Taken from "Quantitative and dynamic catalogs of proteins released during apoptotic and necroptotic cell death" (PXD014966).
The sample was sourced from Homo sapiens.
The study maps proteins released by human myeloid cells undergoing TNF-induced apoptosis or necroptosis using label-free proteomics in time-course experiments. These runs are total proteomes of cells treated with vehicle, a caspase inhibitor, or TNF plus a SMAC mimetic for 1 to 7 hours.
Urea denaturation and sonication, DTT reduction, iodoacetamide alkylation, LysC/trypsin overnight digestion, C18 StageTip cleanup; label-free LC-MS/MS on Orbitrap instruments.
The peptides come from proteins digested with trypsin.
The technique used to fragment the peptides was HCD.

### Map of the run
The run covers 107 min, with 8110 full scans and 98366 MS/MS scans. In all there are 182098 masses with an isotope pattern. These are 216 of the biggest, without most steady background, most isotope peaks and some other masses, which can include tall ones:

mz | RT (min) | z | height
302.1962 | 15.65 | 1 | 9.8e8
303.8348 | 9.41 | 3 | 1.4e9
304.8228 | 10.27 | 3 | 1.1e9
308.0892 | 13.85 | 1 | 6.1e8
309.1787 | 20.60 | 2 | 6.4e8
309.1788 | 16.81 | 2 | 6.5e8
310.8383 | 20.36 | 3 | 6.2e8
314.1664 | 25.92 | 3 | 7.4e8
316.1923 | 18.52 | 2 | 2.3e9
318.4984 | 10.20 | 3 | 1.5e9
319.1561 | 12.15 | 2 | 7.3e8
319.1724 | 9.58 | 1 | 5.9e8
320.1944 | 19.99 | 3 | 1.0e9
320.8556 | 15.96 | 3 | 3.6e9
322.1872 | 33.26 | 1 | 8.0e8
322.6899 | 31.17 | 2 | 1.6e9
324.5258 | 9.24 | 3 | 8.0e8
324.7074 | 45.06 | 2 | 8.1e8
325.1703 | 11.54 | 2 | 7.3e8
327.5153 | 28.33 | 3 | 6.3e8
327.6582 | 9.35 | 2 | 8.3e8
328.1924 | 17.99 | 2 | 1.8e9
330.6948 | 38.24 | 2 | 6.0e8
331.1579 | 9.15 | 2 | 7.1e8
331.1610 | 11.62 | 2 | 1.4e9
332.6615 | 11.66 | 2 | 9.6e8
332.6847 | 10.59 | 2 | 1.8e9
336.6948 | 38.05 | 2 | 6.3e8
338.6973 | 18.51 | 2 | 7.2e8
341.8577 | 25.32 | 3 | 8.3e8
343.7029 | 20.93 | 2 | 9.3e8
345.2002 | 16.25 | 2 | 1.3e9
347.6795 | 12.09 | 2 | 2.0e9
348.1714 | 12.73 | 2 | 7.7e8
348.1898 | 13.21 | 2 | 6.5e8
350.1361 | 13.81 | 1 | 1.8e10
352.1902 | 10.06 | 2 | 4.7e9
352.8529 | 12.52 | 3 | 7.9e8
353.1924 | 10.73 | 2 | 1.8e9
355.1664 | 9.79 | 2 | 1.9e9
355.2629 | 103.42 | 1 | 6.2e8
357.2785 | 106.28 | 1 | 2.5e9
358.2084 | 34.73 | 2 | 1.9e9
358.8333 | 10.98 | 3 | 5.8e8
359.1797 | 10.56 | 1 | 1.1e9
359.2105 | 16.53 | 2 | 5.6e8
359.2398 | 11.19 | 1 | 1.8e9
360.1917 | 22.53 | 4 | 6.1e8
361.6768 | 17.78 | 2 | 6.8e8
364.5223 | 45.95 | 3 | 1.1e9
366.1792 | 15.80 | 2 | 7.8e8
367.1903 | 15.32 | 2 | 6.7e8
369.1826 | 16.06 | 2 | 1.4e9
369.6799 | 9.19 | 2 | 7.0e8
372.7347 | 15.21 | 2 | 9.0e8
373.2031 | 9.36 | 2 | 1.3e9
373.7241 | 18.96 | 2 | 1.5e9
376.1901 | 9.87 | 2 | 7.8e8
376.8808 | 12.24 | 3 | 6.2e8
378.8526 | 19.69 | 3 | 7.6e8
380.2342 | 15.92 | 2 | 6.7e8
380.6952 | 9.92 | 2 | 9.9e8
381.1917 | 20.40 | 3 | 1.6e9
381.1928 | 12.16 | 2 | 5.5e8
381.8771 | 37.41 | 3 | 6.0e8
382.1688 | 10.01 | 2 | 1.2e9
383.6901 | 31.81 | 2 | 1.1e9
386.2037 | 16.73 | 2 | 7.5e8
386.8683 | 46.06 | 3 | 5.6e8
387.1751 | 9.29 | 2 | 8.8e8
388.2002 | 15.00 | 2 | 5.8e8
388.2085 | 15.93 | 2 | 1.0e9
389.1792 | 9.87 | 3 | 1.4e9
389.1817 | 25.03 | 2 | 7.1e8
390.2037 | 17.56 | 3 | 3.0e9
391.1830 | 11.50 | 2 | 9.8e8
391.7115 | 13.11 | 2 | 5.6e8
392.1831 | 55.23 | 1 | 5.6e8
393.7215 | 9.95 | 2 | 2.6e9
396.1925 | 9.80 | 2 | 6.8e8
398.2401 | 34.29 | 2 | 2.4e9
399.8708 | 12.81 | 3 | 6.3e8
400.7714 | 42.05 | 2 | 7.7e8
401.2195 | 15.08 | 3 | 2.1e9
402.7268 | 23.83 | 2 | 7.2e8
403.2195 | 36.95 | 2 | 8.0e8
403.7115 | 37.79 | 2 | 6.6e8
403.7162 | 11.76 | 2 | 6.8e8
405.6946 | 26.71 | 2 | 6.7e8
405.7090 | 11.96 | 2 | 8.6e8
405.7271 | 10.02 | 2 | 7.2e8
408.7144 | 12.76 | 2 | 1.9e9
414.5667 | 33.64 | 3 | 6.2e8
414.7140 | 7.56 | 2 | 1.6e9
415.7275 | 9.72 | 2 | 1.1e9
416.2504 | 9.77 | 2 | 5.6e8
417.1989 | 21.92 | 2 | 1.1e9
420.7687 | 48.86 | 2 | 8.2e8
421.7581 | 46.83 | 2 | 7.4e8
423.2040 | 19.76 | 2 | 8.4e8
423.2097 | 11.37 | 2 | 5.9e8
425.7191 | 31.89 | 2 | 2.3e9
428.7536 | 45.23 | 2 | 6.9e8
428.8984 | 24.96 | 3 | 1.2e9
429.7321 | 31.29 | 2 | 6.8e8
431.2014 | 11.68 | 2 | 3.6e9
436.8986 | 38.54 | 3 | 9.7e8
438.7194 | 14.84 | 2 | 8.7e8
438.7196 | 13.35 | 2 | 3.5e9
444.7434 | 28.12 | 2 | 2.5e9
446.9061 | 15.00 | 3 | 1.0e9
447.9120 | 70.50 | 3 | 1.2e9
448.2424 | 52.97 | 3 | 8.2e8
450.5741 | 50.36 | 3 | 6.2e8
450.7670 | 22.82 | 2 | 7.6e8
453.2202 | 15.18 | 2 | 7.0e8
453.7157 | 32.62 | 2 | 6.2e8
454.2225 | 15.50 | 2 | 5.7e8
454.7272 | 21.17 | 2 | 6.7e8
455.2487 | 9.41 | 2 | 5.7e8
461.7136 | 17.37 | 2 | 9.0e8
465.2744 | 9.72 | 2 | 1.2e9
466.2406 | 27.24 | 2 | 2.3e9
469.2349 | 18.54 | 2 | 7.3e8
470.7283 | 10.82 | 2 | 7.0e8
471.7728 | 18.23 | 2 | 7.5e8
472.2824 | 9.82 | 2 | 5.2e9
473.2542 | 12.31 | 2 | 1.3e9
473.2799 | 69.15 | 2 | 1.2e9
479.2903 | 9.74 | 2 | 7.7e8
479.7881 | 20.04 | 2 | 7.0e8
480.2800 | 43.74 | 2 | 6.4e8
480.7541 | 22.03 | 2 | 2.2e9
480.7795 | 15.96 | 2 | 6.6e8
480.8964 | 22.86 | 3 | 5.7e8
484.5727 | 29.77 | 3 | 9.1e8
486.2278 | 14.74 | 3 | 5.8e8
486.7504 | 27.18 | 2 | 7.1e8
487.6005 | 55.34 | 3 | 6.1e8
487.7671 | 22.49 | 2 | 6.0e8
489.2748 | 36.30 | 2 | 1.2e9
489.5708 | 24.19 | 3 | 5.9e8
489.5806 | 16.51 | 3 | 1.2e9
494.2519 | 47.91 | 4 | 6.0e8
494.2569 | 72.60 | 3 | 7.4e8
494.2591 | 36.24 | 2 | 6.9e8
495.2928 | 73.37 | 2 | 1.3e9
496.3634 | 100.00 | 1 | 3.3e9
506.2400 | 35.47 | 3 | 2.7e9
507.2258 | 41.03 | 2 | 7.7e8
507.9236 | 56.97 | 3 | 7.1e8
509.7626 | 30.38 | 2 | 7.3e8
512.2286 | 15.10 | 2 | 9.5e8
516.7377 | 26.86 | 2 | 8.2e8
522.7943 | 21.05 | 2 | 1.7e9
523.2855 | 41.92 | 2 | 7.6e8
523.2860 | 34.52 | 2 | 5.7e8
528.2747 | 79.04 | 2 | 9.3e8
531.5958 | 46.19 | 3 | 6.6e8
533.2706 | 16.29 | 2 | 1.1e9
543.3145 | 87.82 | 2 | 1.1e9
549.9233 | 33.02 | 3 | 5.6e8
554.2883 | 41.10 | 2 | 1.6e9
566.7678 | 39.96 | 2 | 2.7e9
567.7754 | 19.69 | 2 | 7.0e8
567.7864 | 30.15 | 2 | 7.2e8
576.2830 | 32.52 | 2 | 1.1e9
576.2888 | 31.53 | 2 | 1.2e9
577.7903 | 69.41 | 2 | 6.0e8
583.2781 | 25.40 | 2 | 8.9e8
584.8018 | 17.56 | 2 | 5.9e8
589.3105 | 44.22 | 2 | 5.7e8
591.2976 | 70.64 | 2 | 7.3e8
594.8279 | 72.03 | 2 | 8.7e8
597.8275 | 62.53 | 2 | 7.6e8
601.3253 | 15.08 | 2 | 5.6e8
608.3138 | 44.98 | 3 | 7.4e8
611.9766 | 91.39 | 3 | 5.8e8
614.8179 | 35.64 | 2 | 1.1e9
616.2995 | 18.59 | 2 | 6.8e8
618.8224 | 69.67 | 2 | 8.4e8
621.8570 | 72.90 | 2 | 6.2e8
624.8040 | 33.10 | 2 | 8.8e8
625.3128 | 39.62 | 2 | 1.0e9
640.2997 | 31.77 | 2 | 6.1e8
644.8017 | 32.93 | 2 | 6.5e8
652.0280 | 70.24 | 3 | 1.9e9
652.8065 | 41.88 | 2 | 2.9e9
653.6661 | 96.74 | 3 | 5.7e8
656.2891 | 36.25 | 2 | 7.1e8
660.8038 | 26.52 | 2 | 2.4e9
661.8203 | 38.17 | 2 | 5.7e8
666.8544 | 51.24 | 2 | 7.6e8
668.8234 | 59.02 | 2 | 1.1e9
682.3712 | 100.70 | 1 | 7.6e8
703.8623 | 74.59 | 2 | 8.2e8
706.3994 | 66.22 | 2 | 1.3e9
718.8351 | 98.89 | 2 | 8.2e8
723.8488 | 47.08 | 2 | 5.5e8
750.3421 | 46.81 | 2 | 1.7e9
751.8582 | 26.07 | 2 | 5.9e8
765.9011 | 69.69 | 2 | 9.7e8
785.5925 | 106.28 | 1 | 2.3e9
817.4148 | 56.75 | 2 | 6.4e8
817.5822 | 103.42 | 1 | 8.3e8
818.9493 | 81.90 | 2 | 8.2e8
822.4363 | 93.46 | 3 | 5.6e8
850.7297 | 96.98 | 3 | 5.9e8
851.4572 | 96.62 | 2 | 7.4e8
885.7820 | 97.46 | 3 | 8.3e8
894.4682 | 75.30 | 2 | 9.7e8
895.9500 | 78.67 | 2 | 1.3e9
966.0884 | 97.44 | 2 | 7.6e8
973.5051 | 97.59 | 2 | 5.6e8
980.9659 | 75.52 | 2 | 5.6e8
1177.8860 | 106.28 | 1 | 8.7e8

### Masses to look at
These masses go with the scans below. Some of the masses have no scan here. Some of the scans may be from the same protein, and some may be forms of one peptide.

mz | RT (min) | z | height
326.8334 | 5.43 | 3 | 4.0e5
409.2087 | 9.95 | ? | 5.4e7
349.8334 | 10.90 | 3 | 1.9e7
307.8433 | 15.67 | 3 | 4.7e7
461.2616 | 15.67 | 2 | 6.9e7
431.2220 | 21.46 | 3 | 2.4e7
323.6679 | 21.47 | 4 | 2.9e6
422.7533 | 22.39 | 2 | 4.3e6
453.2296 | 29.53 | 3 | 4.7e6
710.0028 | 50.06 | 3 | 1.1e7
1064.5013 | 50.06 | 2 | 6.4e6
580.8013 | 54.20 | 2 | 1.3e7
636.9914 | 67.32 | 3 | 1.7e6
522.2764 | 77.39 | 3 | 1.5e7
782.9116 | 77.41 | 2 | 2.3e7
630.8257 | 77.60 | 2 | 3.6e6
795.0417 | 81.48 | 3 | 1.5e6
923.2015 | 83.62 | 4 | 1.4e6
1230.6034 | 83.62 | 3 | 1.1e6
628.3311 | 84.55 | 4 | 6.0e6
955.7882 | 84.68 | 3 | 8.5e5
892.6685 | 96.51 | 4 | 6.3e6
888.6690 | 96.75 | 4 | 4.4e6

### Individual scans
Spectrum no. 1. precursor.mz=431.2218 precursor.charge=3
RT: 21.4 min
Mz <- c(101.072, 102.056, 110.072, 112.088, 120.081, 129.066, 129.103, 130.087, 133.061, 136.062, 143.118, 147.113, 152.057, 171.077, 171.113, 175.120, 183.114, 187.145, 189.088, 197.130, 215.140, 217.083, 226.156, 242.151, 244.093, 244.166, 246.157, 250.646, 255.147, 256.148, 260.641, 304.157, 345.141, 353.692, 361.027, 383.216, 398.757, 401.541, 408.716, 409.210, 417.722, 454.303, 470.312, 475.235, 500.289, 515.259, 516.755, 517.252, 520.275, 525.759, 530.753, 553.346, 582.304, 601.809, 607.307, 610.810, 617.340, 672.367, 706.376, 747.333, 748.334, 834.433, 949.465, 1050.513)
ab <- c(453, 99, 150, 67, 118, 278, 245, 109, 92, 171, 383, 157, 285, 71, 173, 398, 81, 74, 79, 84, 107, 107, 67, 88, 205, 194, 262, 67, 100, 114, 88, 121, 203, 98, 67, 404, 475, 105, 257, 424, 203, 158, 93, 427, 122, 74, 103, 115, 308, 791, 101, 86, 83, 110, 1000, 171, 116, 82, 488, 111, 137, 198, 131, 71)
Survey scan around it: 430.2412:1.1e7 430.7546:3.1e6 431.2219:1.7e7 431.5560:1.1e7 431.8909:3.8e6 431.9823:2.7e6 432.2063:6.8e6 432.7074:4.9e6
Proposed peptides:
#1 AGLTDQVSHHAR - 99%
From: Atlastin-2 (ATL2, Q8NHH9)
Annotation:
a_2 101.07
imm. H 110.07
imm. R-NH3 112.09
b_2 129.07
internal-GL-CO 143.12
internal-GL 171.11
y_1 175.12
internal-LT-CO 187.15
internal-TD-CO 189.09
internal-LT-H2O 197.13
internal-LT 215.14
internal-TD 217.08
b_3 242.15
internal-DQ 244.09
y_2 246.16
y_4++ 260.64
y_5++ 304.16
internal-TDQ 345.14
y_6++ 353.69
y_3 383.22
y_7-H2O++ 408.72
y_7-NH3++ 409.21
y_7++ 417.72
y_8++ 475.24
y_9-H2O++ 516.76
y_9-H2O++ 13C 517.25
y_4 520.28
y_9++ 525.76
y_10++ 582.30
y_11-H2O++ 601.81
y_5 607.31
y_11++ 610.81
y_6 706.38
y_7 834.43
y_8 949.47
y_9 1050.51

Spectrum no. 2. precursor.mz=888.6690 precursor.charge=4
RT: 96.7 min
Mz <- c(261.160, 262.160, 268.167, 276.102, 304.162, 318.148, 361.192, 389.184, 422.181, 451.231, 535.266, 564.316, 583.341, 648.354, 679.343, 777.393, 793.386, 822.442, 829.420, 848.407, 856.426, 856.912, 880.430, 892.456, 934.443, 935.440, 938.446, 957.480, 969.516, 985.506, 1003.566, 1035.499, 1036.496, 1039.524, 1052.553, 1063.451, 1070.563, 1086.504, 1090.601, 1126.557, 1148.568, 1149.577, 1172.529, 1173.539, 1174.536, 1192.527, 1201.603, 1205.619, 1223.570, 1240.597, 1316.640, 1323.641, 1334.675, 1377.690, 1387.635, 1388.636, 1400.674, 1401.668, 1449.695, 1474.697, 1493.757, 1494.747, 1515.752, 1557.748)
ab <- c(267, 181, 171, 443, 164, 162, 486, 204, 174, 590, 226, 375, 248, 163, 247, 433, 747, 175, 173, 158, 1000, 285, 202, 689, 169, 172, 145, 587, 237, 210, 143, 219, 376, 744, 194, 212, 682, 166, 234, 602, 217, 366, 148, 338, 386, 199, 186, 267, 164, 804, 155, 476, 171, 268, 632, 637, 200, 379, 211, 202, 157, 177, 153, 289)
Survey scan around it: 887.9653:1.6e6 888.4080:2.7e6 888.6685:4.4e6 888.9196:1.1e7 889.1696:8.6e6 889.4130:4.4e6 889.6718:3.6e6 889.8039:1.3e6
Proposed peptides:
#1 TYSHLNIAGLVGSIDNDFC(+57.02)GTDMTIGTDSALHR - 90%
From: ATP-dependent 6-phosphofructokinase, liver type (PFKL, P17858)
Annotation:
b_7 829.42
y_8 856.43
b_9 957.48
y_9 969.52
b_10-H2O 1052.55
y_19++ 1063.45
b_10 1070.56
y_11 1201.60
y_12 1316.64
y_14 1474.70

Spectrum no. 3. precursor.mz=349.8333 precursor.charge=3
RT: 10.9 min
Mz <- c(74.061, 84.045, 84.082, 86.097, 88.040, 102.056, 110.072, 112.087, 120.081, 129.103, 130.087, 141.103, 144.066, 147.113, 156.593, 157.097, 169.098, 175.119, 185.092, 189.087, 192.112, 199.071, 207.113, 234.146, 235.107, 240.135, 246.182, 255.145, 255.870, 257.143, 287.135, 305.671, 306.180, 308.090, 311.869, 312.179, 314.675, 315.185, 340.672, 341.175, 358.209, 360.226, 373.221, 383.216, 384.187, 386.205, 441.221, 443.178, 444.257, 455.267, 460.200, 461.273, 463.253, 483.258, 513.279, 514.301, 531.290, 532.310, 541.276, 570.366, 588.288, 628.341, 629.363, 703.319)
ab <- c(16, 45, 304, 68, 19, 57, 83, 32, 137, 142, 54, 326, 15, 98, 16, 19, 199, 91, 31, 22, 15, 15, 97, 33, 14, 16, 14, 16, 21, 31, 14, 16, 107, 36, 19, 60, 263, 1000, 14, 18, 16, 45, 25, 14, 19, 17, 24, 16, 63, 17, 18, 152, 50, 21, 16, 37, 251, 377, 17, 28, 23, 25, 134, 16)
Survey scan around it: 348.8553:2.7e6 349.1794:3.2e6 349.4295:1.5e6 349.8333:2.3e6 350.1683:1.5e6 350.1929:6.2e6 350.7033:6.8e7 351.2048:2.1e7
Proposed peptides:
#1 KDTDFEHR - 90%
From: ATP-dependent 6-phosphofructokinase, liver type (PFKL, P17858)
Annotation:
imm. T 74.06
imm. E-H2O 84.05
imm. K-NH3 84.08
imm. D 88.04
imm. E 102.06
imm. H 110.07
imm. R-NH3 112.09
imm. F 120.08
y_2++ 156.59
y_1 175.12
y_2 312.18
y_3 441.22
b_4-NH3 443.18
b_4 460.20
y_4 588.29
y_5 703.32

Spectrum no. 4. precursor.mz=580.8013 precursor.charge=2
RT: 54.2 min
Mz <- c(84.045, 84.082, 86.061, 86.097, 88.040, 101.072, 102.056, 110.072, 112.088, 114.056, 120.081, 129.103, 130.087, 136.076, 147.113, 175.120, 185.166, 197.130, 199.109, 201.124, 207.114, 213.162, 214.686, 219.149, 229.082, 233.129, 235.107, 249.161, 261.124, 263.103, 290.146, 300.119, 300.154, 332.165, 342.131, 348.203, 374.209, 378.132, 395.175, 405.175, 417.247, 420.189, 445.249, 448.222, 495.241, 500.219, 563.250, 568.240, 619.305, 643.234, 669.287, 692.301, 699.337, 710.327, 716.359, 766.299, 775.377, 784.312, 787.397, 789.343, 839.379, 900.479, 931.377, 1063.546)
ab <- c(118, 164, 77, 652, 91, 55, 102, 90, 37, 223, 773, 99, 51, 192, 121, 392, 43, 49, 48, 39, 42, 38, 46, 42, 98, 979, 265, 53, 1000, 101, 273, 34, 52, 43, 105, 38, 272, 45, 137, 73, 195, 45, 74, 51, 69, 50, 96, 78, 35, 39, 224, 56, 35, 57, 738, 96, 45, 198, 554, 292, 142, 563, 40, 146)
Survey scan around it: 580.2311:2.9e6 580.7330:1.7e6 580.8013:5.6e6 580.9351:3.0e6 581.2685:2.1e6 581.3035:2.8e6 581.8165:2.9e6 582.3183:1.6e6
Proposed peptides:
#1 PYIAPSDLER - 99%
From: Atlastin-2 (ATL2, Q8NHH9)
Annotation:
imm. E-H2O 84.05
imm. L/I 86.10
imm. D 88.04
imm. E 102.06
imm. R-NH3 112.09
imm. Y 136.08
y_1 175.12
a_2 233.13
b_2 261.12
internal-PSD 300.12
b_3 374.21
y_3 417.25
b_4 445.25
y_5 619.31
y_6-NH3 699.34
y_6 716.36
y_7 787.40
y_8 900.48
y_9 1063.55

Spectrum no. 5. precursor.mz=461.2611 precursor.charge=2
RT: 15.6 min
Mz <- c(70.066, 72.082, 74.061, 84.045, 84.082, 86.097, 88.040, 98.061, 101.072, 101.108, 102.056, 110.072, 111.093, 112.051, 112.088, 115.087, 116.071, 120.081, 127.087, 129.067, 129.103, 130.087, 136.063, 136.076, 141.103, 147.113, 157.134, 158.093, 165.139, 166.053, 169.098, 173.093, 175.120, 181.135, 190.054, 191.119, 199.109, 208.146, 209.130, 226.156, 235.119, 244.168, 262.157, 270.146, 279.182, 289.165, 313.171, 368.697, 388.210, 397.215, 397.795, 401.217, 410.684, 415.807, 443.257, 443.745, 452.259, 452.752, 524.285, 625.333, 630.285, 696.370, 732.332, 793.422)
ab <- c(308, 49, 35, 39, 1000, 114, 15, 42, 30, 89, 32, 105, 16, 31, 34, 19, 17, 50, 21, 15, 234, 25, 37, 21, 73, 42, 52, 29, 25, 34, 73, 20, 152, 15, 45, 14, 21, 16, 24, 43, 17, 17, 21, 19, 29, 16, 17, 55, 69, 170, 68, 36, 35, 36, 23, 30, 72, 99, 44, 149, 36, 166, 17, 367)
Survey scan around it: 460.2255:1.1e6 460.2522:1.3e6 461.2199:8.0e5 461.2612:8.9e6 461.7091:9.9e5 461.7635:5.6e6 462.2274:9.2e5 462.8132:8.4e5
Proposed peptides:
#1 KPATSYVR - 99%
From: Large ribosomal subunit protein eL28 (RPL28, P46779)
Annotation:
imm. P 70.07
imm. V 72.08
imm. T 74.06
imm. K-NH3 84.08
a_1 101.11
imm. R-NH3 112.09
imm. Y 136.08
internal-PA-CO 141.10
y_1-NH3 158.09
internal-PA 169.10
internal-AT 173.09
y_1 175.12
b_2-H2O 208.15
b_2-NH3 209.13
b_2 226.16
internal-PAT 270.15
b_3-H2O 279.18
y_5++ 313.17
y_7-H2O++ 388.21
y_7++ 397.22
precursor-H2O++ 452.26
precursor-NH3++ 452.75
y_4 524.29
y_5 625.33
y_6 696.37
y_7 793.42

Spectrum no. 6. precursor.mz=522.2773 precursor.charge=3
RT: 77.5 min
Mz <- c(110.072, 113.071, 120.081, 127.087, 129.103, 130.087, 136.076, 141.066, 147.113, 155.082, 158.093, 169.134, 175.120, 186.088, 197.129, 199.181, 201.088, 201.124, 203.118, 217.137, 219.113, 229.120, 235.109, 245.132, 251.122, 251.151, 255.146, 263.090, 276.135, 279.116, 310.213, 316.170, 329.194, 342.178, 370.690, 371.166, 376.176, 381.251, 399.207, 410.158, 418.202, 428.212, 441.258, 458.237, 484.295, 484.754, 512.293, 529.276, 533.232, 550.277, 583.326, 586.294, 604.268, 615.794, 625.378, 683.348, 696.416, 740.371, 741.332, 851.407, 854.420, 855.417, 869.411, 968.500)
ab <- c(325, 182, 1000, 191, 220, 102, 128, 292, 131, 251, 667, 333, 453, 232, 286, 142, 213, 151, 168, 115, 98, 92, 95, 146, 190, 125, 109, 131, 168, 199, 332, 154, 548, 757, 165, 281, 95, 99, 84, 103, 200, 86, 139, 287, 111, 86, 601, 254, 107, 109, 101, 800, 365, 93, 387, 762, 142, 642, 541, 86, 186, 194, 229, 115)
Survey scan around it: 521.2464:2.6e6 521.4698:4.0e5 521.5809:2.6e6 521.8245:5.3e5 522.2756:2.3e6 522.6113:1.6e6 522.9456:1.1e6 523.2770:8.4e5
Proposed peptides:
#1 PVLMALAEGPGAEGPR - 99%
From: Transcription intermediary factor 1-beta (TRIM28, Q13263)
Annotation:
internal-GP-CO 127.09
internal-GP 155.08
y_1-NH3 158.09
a_2 169.13
y_1 175.12
b_2 197.13
internal-AE 201.09
internal-LM-CO 217.14
internal-LM 245.13
y_2-NH3 255.15
b_3 310.21
internal-LMA 316.17
y_3 329.19
y_7++ 342.18
y_8++ 370.69
b_4 441.26
y_4 458.24
a_5 484.30
b_5 512.29
y_5 529.28
y_6 586.29
b_6 625.38
y_7 683.35
b_7 696.42
y_8 740.37
y_9-H2O 851.41
y_9 869.41

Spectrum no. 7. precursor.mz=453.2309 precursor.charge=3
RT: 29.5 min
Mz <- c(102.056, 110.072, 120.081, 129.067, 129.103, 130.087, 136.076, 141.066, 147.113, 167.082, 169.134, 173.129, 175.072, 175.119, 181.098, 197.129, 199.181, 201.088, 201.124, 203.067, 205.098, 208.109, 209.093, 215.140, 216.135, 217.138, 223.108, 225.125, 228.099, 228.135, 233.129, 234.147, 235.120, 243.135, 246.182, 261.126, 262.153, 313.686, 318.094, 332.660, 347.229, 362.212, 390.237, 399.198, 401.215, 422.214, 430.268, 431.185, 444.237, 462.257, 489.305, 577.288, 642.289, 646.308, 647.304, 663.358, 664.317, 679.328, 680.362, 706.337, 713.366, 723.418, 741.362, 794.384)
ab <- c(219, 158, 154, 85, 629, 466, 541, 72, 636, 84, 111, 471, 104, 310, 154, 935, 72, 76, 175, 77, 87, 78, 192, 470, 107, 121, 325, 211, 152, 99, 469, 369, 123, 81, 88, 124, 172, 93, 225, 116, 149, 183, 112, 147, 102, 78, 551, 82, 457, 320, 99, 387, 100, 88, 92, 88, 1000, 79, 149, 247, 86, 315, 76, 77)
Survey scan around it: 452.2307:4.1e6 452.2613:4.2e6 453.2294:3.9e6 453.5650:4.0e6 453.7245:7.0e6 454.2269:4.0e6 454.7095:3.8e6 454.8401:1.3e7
Proposed peptides:
#1 PYSSAEPHVSGVK - 99%
From: Transcription intermediary factor 1-beta (TRIM28, Q13263)
Annotation:
imm. E 102.06
imm. H 110.07
y_1-H2O 129.10
y_1-NH3 130.09
imm. Y 136.08
y_1 147.11
a_2 233.13
y_2 246.18
b_2 261.13
y_6++ 313.69
y_7++ 362.21
y_4 390.24
y_9++ 462.26
y_5 489.31
y_7 723.42

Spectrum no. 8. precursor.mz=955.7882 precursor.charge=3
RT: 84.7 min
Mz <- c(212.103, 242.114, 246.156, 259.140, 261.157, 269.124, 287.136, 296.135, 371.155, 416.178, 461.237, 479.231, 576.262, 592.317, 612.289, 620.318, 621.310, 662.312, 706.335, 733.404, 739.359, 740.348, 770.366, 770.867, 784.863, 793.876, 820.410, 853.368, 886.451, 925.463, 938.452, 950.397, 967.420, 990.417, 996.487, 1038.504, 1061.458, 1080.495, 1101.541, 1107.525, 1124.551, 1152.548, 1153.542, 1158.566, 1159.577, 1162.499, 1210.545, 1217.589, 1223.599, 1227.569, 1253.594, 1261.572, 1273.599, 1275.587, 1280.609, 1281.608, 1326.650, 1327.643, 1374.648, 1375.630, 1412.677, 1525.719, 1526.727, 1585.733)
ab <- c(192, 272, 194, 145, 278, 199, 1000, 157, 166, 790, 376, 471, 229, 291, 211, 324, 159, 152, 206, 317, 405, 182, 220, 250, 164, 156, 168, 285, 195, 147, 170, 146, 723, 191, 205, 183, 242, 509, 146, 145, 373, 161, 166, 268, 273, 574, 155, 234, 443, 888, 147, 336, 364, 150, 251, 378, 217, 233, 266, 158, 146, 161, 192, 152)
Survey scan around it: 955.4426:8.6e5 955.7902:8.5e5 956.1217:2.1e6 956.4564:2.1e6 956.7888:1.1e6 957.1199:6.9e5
Proposed peptides:
#1 (+57.02)-TQEPTQQHFSVAQVFLNNYDAENK - 75%
From: Myeloblastin (PRTN3, P24158), if the peptide is right
Annotation:
a_2 259.14
y_2 261.16
b_2-H2O 269.12
b_2 287.14
b_3 416.18
y_4 461.24
y_5 576.26
b_11-NH3++ 662.31
b_12++ 706.34
b_13++ 770.37
b_13++ 13C 770.87
y_7 853.37
y_8-NH3 950.40
y_8 967.42
b_8-NH3 990.42
y_9 1080.50
y_10-NH3 1210.55
y_10 1227.57
y_22-NH3++ 1281.61
y_11 1326.65
y_11 13C 1327.64
y_13 1525.72
y_13 13C 1526.73

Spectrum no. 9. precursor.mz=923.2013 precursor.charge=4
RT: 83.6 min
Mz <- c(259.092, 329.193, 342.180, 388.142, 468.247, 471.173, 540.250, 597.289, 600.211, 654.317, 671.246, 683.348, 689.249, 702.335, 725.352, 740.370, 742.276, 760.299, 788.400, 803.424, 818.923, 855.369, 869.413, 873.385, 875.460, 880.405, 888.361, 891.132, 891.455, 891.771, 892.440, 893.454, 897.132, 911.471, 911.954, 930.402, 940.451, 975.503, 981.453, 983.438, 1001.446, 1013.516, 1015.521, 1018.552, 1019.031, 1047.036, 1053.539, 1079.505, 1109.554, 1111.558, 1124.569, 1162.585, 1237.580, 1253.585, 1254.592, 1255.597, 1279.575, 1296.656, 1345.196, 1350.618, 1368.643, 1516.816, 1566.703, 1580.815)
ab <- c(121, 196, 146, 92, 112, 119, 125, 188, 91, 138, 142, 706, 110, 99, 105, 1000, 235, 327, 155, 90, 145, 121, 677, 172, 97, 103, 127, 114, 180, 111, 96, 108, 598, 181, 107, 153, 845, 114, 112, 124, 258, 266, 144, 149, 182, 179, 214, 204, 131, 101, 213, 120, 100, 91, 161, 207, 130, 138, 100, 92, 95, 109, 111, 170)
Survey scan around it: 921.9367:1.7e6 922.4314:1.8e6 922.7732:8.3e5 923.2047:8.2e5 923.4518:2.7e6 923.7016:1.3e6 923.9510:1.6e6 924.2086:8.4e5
Relative to scan 6, this peptide measures about 2124.97 Da heavier. The peaks in common include that scan's y_3, y_7, y_7++, y_8 and y_9.
Proposed peptides:
#1 EEETEAAIGAPPTATEGPETKPVLM(+15.99)ALAEGPGAEGPR - 99%
From: Transcription intermediary factor 1-beta (TRIM28, Q13263)
Annotation:
b_2 259.09
y_3 329.19
y_7++ 342.18
internal-PPTAT 468.25
b_4-H2O 471.17
internal-PPTATE 597.29
b_5-H2O 600.21
b_6-H2O 671.25
y_7 683.35
y_8 740.37
b_7 760.30
b_8-H2O 855.37
y_9 869.41
b_8 873.39
y_27+++ 897.13
b_9 930.40
y_10 940.45
b_10-H2O 983.44
b_10 1001.45
y_21++ 1047.04
y_11 1053.54
y_22++ 1111.56
y_12 1124.57
y_13-H2O 1253.59
y_13-NH3 1254.59
y_13-NH3 13C 1255.60
y_26++ 1296.66
y_27++ 1345.20
y_16-CH4SO 1516.82
y_16 1580.82

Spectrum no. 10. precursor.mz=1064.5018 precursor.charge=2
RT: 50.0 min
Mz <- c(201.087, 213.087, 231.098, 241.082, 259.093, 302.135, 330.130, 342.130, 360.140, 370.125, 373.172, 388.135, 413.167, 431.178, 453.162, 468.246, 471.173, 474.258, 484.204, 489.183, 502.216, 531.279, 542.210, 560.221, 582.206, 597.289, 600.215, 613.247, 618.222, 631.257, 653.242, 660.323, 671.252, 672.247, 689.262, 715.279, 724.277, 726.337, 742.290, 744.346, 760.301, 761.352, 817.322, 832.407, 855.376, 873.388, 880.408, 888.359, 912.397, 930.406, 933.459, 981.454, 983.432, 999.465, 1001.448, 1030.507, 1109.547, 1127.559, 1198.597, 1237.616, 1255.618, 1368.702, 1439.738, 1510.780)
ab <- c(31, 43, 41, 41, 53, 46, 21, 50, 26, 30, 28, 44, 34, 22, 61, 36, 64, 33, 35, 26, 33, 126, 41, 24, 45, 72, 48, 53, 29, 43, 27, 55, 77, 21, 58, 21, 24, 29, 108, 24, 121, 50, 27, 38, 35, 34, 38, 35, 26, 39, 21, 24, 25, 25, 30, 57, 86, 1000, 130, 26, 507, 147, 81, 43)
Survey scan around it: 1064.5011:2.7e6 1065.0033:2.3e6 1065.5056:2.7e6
Relative to scan 9, the neutral mass is about 1561.79 Da lighter. Recurring here: scan 9's b_2, b_7, b_8, b_9 and b_10.
Proposed peptides:
#1 EEETEAAIGAPPTATEGPETK - 99%
From: Transcription intermediary factor 1-beta (TRIM28, Q13263)
Annotation:
internal-EA 201.09
a_2 231.10
b_2-H2O 241.08
b_2 259.09
internal-TEA 302.14
a_3 360.14
b_3-H2O 370.13
internal-TEAA 373.17
b_3 388.14
internal-EGPE 413.17
internal-ETEA 431.18
internal-PPTAT 468.25
b_4-H2O 471.17
y_4 474.26
b_4 489.18
y_5 531.28
internal-PPTATE 597.29
b_5-H2O 600.22
b_5 618.22
y_6 660.32
b_6-H2O 671.25
b_6 689.26
b_7-H2O 742.29
y_7-NH3 744.35
b_7 760.30
y_8 832.41
b_8-H2O 855.38
b_8 873.39
b_9-H2O 912.40
b_9 930.41
y_9 933.46
b_10-H2O 983.43
b_10 1001.45
y_10 1030.51
y_11-H2O 1109.55
y_11 1127.56
y_12 1198.60
y_13-H2O 1237.62
y_13 1255.62
y_14 1368.70
y_15 1439.74
y_16 1510.78

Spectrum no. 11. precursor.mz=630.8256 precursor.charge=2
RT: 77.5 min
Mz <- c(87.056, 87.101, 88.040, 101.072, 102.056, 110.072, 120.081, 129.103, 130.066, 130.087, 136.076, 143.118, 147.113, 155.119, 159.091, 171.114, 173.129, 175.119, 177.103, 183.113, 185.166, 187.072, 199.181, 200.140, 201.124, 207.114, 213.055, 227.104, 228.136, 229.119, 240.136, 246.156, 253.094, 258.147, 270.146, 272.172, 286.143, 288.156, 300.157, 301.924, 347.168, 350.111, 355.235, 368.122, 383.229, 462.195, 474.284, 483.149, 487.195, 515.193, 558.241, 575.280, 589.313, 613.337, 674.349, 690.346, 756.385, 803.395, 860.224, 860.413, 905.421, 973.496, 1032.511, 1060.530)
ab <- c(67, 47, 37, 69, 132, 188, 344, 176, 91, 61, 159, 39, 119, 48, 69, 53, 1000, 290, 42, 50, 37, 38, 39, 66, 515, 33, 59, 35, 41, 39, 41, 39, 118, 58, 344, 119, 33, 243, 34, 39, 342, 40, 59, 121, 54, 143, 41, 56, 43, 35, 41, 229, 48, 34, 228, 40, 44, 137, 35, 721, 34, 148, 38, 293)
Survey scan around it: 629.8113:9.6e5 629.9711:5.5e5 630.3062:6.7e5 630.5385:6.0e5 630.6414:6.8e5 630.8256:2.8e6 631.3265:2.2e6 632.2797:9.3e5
Proposed peptides:
#1 SLSLGEVLDGDR - 99%
From: Transmembrane 9 superfamily member 1 (TM9SF1, O15321)
Annotation:
imm. D 88.04
imm. E 102.06
internal-LG-CO 143.12
internal-LG 171.11
a_2 173.13
y_1 175.12
b_2-H2O 183.11
internal-GE 187.07
b_2 201.12
internal-EV 229.12
internal-SLG-H2O 240.14
internal-SLG 258.15
b_3-H2O 270.15
internal-GEV 286.14
b_3 288.16
internal-LGE 300.16
y_3 347.17
b_4-H2O 383.23
y_4 462.20
y_5 575.28
y_6 674.35
y_7 803.40
y_8 860.41
y_9 973.50
y_10 1060.53

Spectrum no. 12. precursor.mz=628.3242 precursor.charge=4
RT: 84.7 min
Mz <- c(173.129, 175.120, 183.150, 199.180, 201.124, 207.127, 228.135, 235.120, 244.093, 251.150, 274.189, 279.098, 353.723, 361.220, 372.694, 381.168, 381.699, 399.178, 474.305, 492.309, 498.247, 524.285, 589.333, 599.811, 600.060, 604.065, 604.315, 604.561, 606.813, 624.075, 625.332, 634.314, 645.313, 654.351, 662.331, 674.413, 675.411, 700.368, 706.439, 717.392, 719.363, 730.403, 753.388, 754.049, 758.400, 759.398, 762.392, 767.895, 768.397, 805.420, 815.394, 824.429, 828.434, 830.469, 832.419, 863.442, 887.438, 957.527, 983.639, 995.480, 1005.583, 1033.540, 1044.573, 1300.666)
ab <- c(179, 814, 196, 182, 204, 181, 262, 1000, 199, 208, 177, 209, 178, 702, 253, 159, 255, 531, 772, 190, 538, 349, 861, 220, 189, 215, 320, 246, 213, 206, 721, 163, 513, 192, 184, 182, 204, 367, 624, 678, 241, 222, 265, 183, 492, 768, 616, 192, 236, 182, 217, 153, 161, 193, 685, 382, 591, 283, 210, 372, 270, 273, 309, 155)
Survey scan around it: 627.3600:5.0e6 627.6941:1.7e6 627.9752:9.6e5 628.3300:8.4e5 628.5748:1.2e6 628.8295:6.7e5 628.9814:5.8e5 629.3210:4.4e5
Proposed peptides:
#1 PHSLDGLRPDEFLGLTHTYSVR - 99%
From: Transmembrane 9 superfamily member 1 (TM9SF1, O15321)
Annotation:
y_1 175.12
a_2 207.13
b_2 235.12
y_2 274.19
y_3 361.22
y_6-H2O++ 372.69
y_6++ 381.70
y_4 524.29
y_21++++ 604.07
y_21++++ 13C 604.32
y_21++++ 13C2 604.56
precursor-NH3++++ 624.08
y_5 625.33
y_17+++ 654.35
y_20+++ 759.40
y_6 762.39
b_14++ 767.90
b_14++ 13C 768.40
b_15++ 824.43
y_7 863.44
y_9 1033.54

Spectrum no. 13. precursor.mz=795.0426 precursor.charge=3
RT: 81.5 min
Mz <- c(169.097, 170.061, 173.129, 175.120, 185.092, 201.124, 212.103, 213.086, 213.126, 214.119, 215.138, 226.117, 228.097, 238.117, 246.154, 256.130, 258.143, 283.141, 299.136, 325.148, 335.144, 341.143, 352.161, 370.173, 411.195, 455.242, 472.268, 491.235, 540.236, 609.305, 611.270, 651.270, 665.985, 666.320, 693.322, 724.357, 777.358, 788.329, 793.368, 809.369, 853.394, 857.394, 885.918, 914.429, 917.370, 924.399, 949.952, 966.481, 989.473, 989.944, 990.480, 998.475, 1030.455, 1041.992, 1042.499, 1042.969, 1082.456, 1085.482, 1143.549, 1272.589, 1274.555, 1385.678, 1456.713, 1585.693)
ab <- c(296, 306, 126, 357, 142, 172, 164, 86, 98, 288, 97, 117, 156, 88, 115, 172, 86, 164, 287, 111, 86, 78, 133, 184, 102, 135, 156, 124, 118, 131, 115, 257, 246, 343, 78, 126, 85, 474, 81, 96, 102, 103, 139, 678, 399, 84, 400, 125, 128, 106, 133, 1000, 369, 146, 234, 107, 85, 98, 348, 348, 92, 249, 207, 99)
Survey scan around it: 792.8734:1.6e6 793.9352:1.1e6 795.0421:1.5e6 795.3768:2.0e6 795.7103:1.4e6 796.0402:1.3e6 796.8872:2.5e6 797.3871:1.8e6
Proposed peptides:
#1 AAASSPAGGGAEALELLEHC(+57.02)GVC(+57.02)R - 99%
From: Transcription intermediary factor 1-beta (TRIM28, Q13263)
Annotation:
internal-PA 169.10
y_1 175.12
internal-SP 185.09
b_3 214.12
internal-PAG 226.12
internal-SPA-H2O 238.12
internal-SPA 256.13
b_4-H2O 283.14
y_2 335.14
b_5-H2O 370.17
y_4 491.24
y_5 651.27
y_6 788.33
y_13++ 793.37
y_15++ 857.39
y_16++ 885.92
y_17++ 914.43
y_7 917.37
y_18++ 949.95
y_19-H2O++ 989.47
y_19-NH3++ 989.94
y_19++ 998.48
y_8 1030.46
y_20++ 1041.99
y_20++ 13C 1042.50
y_9 1143.55
y_10 1272.59
y_11 1385.68
y_12 1456.71

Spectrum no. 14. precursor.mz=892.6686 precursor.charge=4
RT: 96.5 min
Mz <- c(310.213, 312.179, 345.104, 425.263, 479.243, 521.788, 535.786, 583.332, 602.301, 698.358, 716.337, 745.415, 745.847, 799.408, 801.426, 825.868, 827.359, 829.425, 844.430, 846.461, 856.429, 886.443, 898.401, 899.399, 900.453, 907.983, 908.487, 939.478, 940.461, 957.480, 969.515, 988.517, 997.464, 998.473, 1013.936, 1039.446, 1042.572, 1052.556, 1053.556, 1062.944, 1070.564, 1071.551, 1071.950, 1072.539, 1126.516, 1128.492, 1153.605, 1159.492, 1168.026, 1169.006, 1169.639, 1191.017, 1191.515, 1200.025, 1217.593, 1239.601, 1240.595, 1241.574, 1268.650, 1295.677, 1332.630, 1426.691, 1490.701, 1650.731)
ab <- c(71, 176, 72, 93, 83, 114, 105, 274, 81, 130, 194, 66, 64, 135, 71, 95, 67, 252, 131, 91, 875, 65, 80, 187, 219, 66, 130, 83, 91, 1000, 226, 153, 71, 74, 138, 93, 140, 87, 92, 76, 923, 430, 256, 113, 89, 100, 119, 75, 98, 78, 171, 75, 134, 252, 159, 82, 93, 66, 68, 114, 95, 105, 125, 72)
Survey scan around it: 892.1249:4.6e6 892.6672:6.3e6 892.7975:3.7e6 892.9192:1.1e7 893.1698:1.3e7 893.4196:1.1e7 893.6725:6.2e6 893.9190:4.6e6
Compared with scan 2, the neutral mass is about 16.00 Da heavier. The peaks in common include that scan's b_7, b_9, b_10, y_8 and y_9. Shifted by that mass: that scan's y_11 to 1217.59, y_12 to 1332.63, y_14 to 1490.70.
Proposed peptides:
#1 TYSHLNIAGLVGSIDNDFC(+57.02)GTDM(+15.99)TIGTDSALHR - 98%
From: ATP-dependent 6-phosphofructokinase, liver type (PFKL, P17858)
Annotation:
y_2 312.18
internal-DND 345.10
y_3 425.26
b_9++ 479.24
b_10++ 535.79
y_5 583.33
b_5 602.30
y_6 698.36
b_6 716.34
y_14++ 745.85
y_7 799.41
a_7 801.43
y_15++ 825.87
b_7 829.43
y_8 856.43
y_16++ 899.40
b_8 900.45
b_9-H2O 939.48
b_9-NH3 940.46
b_9 957.48
y_9 969.52
y_18++ 1013.94
a_10 1042.57
b_10-H2O 1052.56
b_10-H2O 13C 1053.56
y_19-NH3++ 1062.94
b_10 1070.56
y_11-CH4SO 1153.61
y_22-CH4SO++ 1168.03
b_11 1169.64
y_22-H2O++ 1191.02
y_22-NH3++ 1191.52
y_22++ 1200.03
y_11 1217.59
b_13-H2O 1295.68
y_12 1332.63
y_14-CH4SO 1426.69
y_14 1490.70
y_15 1650.73
Another precursor seems to contribute: GDLSTALEVAIDC(+57.02)YEK (2+, m/z 892.42): y_6 827.36, y_7 898.40, y_8 997.46, y_9 1126.52, y_10 1239.60

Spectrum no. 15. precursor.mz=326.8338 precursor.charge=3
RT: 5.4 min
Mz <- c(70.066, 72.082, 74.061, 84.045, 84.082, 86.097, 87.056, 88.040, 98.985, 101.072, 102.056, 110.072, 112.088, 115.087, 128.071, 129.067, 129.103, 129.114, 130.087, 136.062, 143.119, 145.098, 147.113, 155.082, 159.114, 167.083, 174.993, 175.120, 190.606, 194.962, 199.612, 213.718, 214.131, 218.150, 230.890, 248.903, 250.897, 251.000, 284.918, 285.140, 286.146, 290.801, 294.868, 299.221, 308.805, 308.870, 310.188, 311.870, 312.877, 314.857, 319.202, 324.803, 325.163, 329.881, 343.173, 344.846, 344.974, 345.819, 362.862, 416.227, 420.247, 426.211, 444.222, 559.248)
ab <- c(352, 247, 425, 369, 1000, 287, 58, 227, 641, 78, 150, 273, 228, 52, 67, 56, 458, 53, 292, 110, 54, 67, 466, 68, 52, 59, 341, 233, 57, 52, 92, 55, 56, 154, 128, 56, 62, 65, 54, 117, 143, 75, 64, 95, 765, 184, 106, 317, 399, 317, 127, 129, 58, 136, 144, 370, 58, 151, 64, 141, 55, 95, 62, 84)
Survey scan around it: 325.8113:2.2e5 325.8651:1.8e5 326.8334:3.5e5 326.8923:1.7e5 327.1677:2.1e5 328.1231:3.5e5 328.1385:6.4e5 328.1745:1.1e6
Proposed peptides:
#1 REGTDTTAK - 99%
From: Dynactin subunit 1 (DCTN1, Q14203)
Annotation:
y_1++ 74.06
imm. E-H2O 84.05
imm. K-NH3 84.08
imm. D 88.04
imm. E 102.06
imm. R-NH3 112.09
y_1-H2O 129.10
a_1 129.11
y_1-NH3 130.09
y_1 147.11
y_2 218.15
b_2 286.15
y_3 319.20
b_3-H2O 325.16
b_3 343.17
a_4 416.23
y_4 420.25
b_4-H2O 426.21
b_4 444.22
b_5 559.25

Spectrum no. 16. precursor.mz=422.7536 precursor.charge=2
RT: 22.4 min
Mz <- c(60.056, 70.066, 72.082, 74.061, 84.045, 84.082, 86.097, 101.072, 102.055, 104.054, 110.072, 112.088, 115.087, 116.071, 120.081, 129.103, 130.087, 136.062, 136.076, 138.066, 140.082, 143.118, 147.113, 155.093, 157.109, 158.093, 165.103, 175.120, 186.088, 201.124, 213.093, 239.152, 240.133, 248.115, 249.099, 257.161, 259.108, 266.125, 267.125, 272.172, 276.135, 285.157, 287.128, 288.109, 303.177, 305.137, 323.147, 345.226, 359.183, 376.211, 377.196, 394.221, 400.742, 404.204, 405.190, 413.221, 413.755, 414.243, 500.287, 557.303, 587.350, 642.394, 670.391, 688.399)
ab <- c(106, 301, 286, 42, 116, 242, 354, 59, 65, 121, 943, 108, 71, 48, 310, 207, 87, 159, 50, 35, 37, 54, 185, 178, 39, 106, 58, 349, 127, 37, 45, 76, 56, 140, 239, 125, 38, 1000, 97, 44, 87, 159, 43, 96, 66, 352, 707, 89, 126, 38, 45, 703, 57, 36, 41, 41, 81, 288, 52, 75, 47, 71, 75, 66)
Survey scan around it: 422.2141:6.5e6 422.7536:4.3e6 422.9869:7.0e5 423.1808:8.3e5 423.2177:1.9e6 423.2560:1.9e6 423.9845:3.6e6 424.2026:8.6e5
Proposed peptides:
#1 RTIEGLR - 98%
From: Dynactin subunit 1 (DCTN1, Q14203)
Annotation:
imm. T 74.06
imm. E-H2O 84.05
imm. L/I 86.10
imm. E 102.06
imm. R-NH3 112.09
y_1-H2O 157.11
y_1-NH3 158.09
y_1 175.12
y_3 345.23
precursor-H2O++ 413.76
precursor-NH3++ 414.24
b_4 500.29
b_5 557.30
y_5 587.35
a_6 642.39
b_6 670.39
y_6 688.40

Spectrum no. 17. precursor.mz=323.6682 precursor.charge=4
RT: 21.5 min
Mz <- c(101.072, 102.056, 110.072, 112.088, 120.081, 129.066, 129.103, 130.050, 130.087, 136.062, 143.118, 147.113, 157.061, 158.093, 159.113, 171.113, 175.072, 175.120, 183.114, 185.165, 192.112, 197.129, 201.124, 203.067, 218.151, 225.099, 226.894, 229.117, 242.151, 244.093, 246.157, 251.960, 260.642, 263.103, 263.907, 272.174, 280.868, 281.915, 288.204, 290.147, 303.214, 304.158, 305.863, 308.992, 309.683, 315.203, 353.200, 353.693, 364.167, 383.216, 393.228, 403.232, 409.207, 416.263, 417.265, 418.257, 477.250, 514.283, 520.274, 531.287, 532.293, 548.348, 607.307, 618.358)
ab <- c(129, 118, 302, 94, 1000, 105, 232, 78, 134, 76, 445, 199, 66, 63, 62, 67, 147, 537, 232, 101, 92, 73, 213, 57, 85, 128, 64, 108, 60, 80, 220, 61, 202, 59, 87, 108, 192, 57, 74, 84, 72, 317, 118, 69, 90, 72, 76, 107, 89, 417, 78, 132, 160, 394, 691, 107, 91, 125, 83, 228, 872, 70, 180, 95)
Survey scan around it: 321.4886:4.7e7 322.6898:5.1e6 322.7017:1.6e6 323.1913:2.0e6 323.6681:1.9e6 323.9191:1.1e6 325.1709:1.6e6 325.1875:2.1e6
The same neutral mass as scan 1, in a different charge state and at about the same time. The peaks in common include that scan's y_1, y_2, y_3, y_4, y_4++, y_5, y_5++ and y_6++.
Proposed peptides:
#1 AGLTDQVSHHAR - 99%
From: Atlastin-2 (ATL2, Q8NHH9)
Annotation:
a_2 101.07
imm. H 110.07
imm. R-NH3 112.09
b_2 129.07
y_1-NH3 158.09
y_1 175.12
y_3++ 192.11
b_3 242.15
y_2 246.16
y_4++ 260.64
y_5++ 304.16
y_6++ 353.69
y_3 383.22
y_7-NH3++ 409.21
y_4 520.27
y_5 607.31

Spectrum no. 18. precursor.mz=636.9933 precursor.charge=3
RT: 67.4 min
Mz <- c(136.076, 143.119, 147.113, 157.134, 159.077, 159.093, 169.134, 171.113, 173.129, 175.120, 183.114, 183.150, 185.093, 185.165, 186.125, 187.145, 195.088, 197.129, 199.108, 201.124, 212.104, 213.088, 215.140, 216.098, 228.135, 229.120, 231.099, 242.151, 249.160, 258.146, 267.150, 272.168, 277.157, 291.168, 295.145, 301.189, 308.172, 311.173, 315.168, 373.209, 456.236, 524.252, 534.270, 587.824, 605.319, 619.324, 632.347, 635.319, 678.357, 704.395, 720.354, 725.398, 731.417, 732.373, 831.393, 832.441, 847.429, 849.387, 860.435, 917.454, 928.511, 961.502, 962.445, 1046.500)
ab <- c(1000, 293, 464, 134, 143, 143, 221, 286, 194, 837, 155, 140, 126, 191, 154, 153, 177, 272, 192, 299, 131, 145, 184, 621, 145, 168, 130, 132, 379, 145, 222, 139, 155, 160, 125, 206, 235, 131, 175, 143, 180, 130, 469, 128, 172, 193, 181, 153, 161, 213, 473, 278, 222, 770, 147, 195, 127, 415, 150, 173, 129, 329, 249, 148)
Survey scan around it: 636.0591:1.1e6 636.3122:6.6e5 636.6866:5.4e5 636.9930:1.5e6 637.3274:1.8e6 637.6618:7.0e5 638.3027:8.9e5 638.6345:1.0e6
Proposed peptides:
#1 TNVLGHLQQ(+0.98)GGAPTPFDR - 85%
#2 TNVLGHLQQGGAPTPFDR at M+1 - 5%
#3 TNVLGHLQ(+0.98)QGGAPTPFDR - 5%
From: ATP-dependent 6-phosphofructokinase, liver type (PFKL, P17858)
Annotation, taking the likeliest candidate:
y_1 175.12
b_2 216.10
internal-LGH 308.17
b_3 315.17
y_4 534.27
y_5 635.32
y_6 732.37
y_8 860.44
y_9 917.45
y_10 1046.50

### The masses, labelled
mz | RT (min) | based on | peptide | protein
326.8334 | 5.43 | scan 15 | REGTDTTAK | DCTN1
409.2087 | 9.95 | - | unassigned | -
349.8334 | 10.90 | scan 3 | KDTDFEHR | PFKL
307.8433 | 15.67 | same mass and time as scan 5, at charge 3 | KPATSYVR | RPL28
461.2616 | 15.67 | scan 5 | KPATSYVR | RPL28
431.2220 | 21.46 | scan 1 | AGLTDQVSHHAR | ATL2
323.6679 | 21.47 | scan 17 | AGLTDQVSHHAR | ATL2
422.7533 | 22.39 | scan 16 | RTIEGLR | DCTN1
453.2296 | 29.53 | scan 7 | PYSSAEPHVSGVK | TRIM28
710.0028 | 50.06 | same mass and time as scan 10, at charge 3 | EEETEAAIGAPPTATEGPETK | TRIM28
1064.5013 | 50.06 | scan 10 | EEETEAAIGAPPTATEGPETK | TRIM28
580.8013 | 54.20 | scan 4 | PYIAPSDLER | ATL2
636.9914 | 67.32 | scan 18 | TNVLGHLQQ(+0.98)GGAPTPFDR (modification uncertain) | PFKL
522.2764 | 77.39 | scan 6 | PVLMALAEGPGAEGPR | TRIM28
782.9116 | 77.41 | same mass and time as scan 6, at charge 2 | PVLMALAEGPGAEGPR | TRIM28
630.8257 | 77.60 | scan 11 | SLSLGEVLDGDR | TM9SF1
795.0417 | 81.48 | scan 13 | AAASSPAGGGAEALELLEHC(+57.02)GVC(+57.02)R | TRIM28
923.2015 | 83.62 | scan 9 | EEETEAAIGAPPTATEGPETKPVLM(+15.99)ALAEGPGAEGPR | TRIM28
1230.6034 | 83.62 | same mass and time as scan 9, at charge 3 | EEETEAAIGAPPTATEGPETKPVLM(+15.99)ALAEGPGAEGPR | TRIM28
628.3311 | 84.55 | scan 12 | PHSLDGLRPDEFLGLTHTYSVR | TM9SF1
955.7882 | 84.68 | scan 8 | (+57.02)-TQEPTQQHFSVAQVFLNNYDAENK (uncertain) | PRTN3, if the peptide is right
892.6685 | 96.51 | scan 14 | TYSHLNIAGLVGSIDNDFC(+57.02)GTDM(+15.99)TIGTDSALHR | PFKL
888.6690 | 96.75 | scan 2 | TYSHLNIAGLVGSIDNDFC(+57.02)GTDMTIGTDSALHR | PFKL

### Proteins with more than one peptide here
- Scans 1, 4 and 17: 2 peptides of Atlastin-2 (ATL2, Q8NHH9). These scans cover residues 407-416 and 568-579 of its 583 residues.
- Scans 2, 3, 14 and 18: 3 peptides of ATP-dependent 6-phosphofructokinase, liver type (PFKL, P17858). These scans cover residues 152-184, 655-672 and 727-734 of its 780 residues.
- Scans 6, 7, 9, 10 and 13: 5 peptides of Transcription intermediary factor 1-beta (TRIM28, Q13263). These scans cover residues 46-69, 457-469 and 555-591 of its 835 residues.
- Scans 11 and 12: 2 peptides of Transmembrane 9 superfamily member 1 (TM9SF1, O15321). These scans cover residues 76-87 and 186-207 of its 606 residues.
- Scans 15 and 16: 2 peptides of Dynactin subunit 1 (DCTN1, Q14203). These scans cover residues 119-127 and 1043-1049 of its 1278 residues.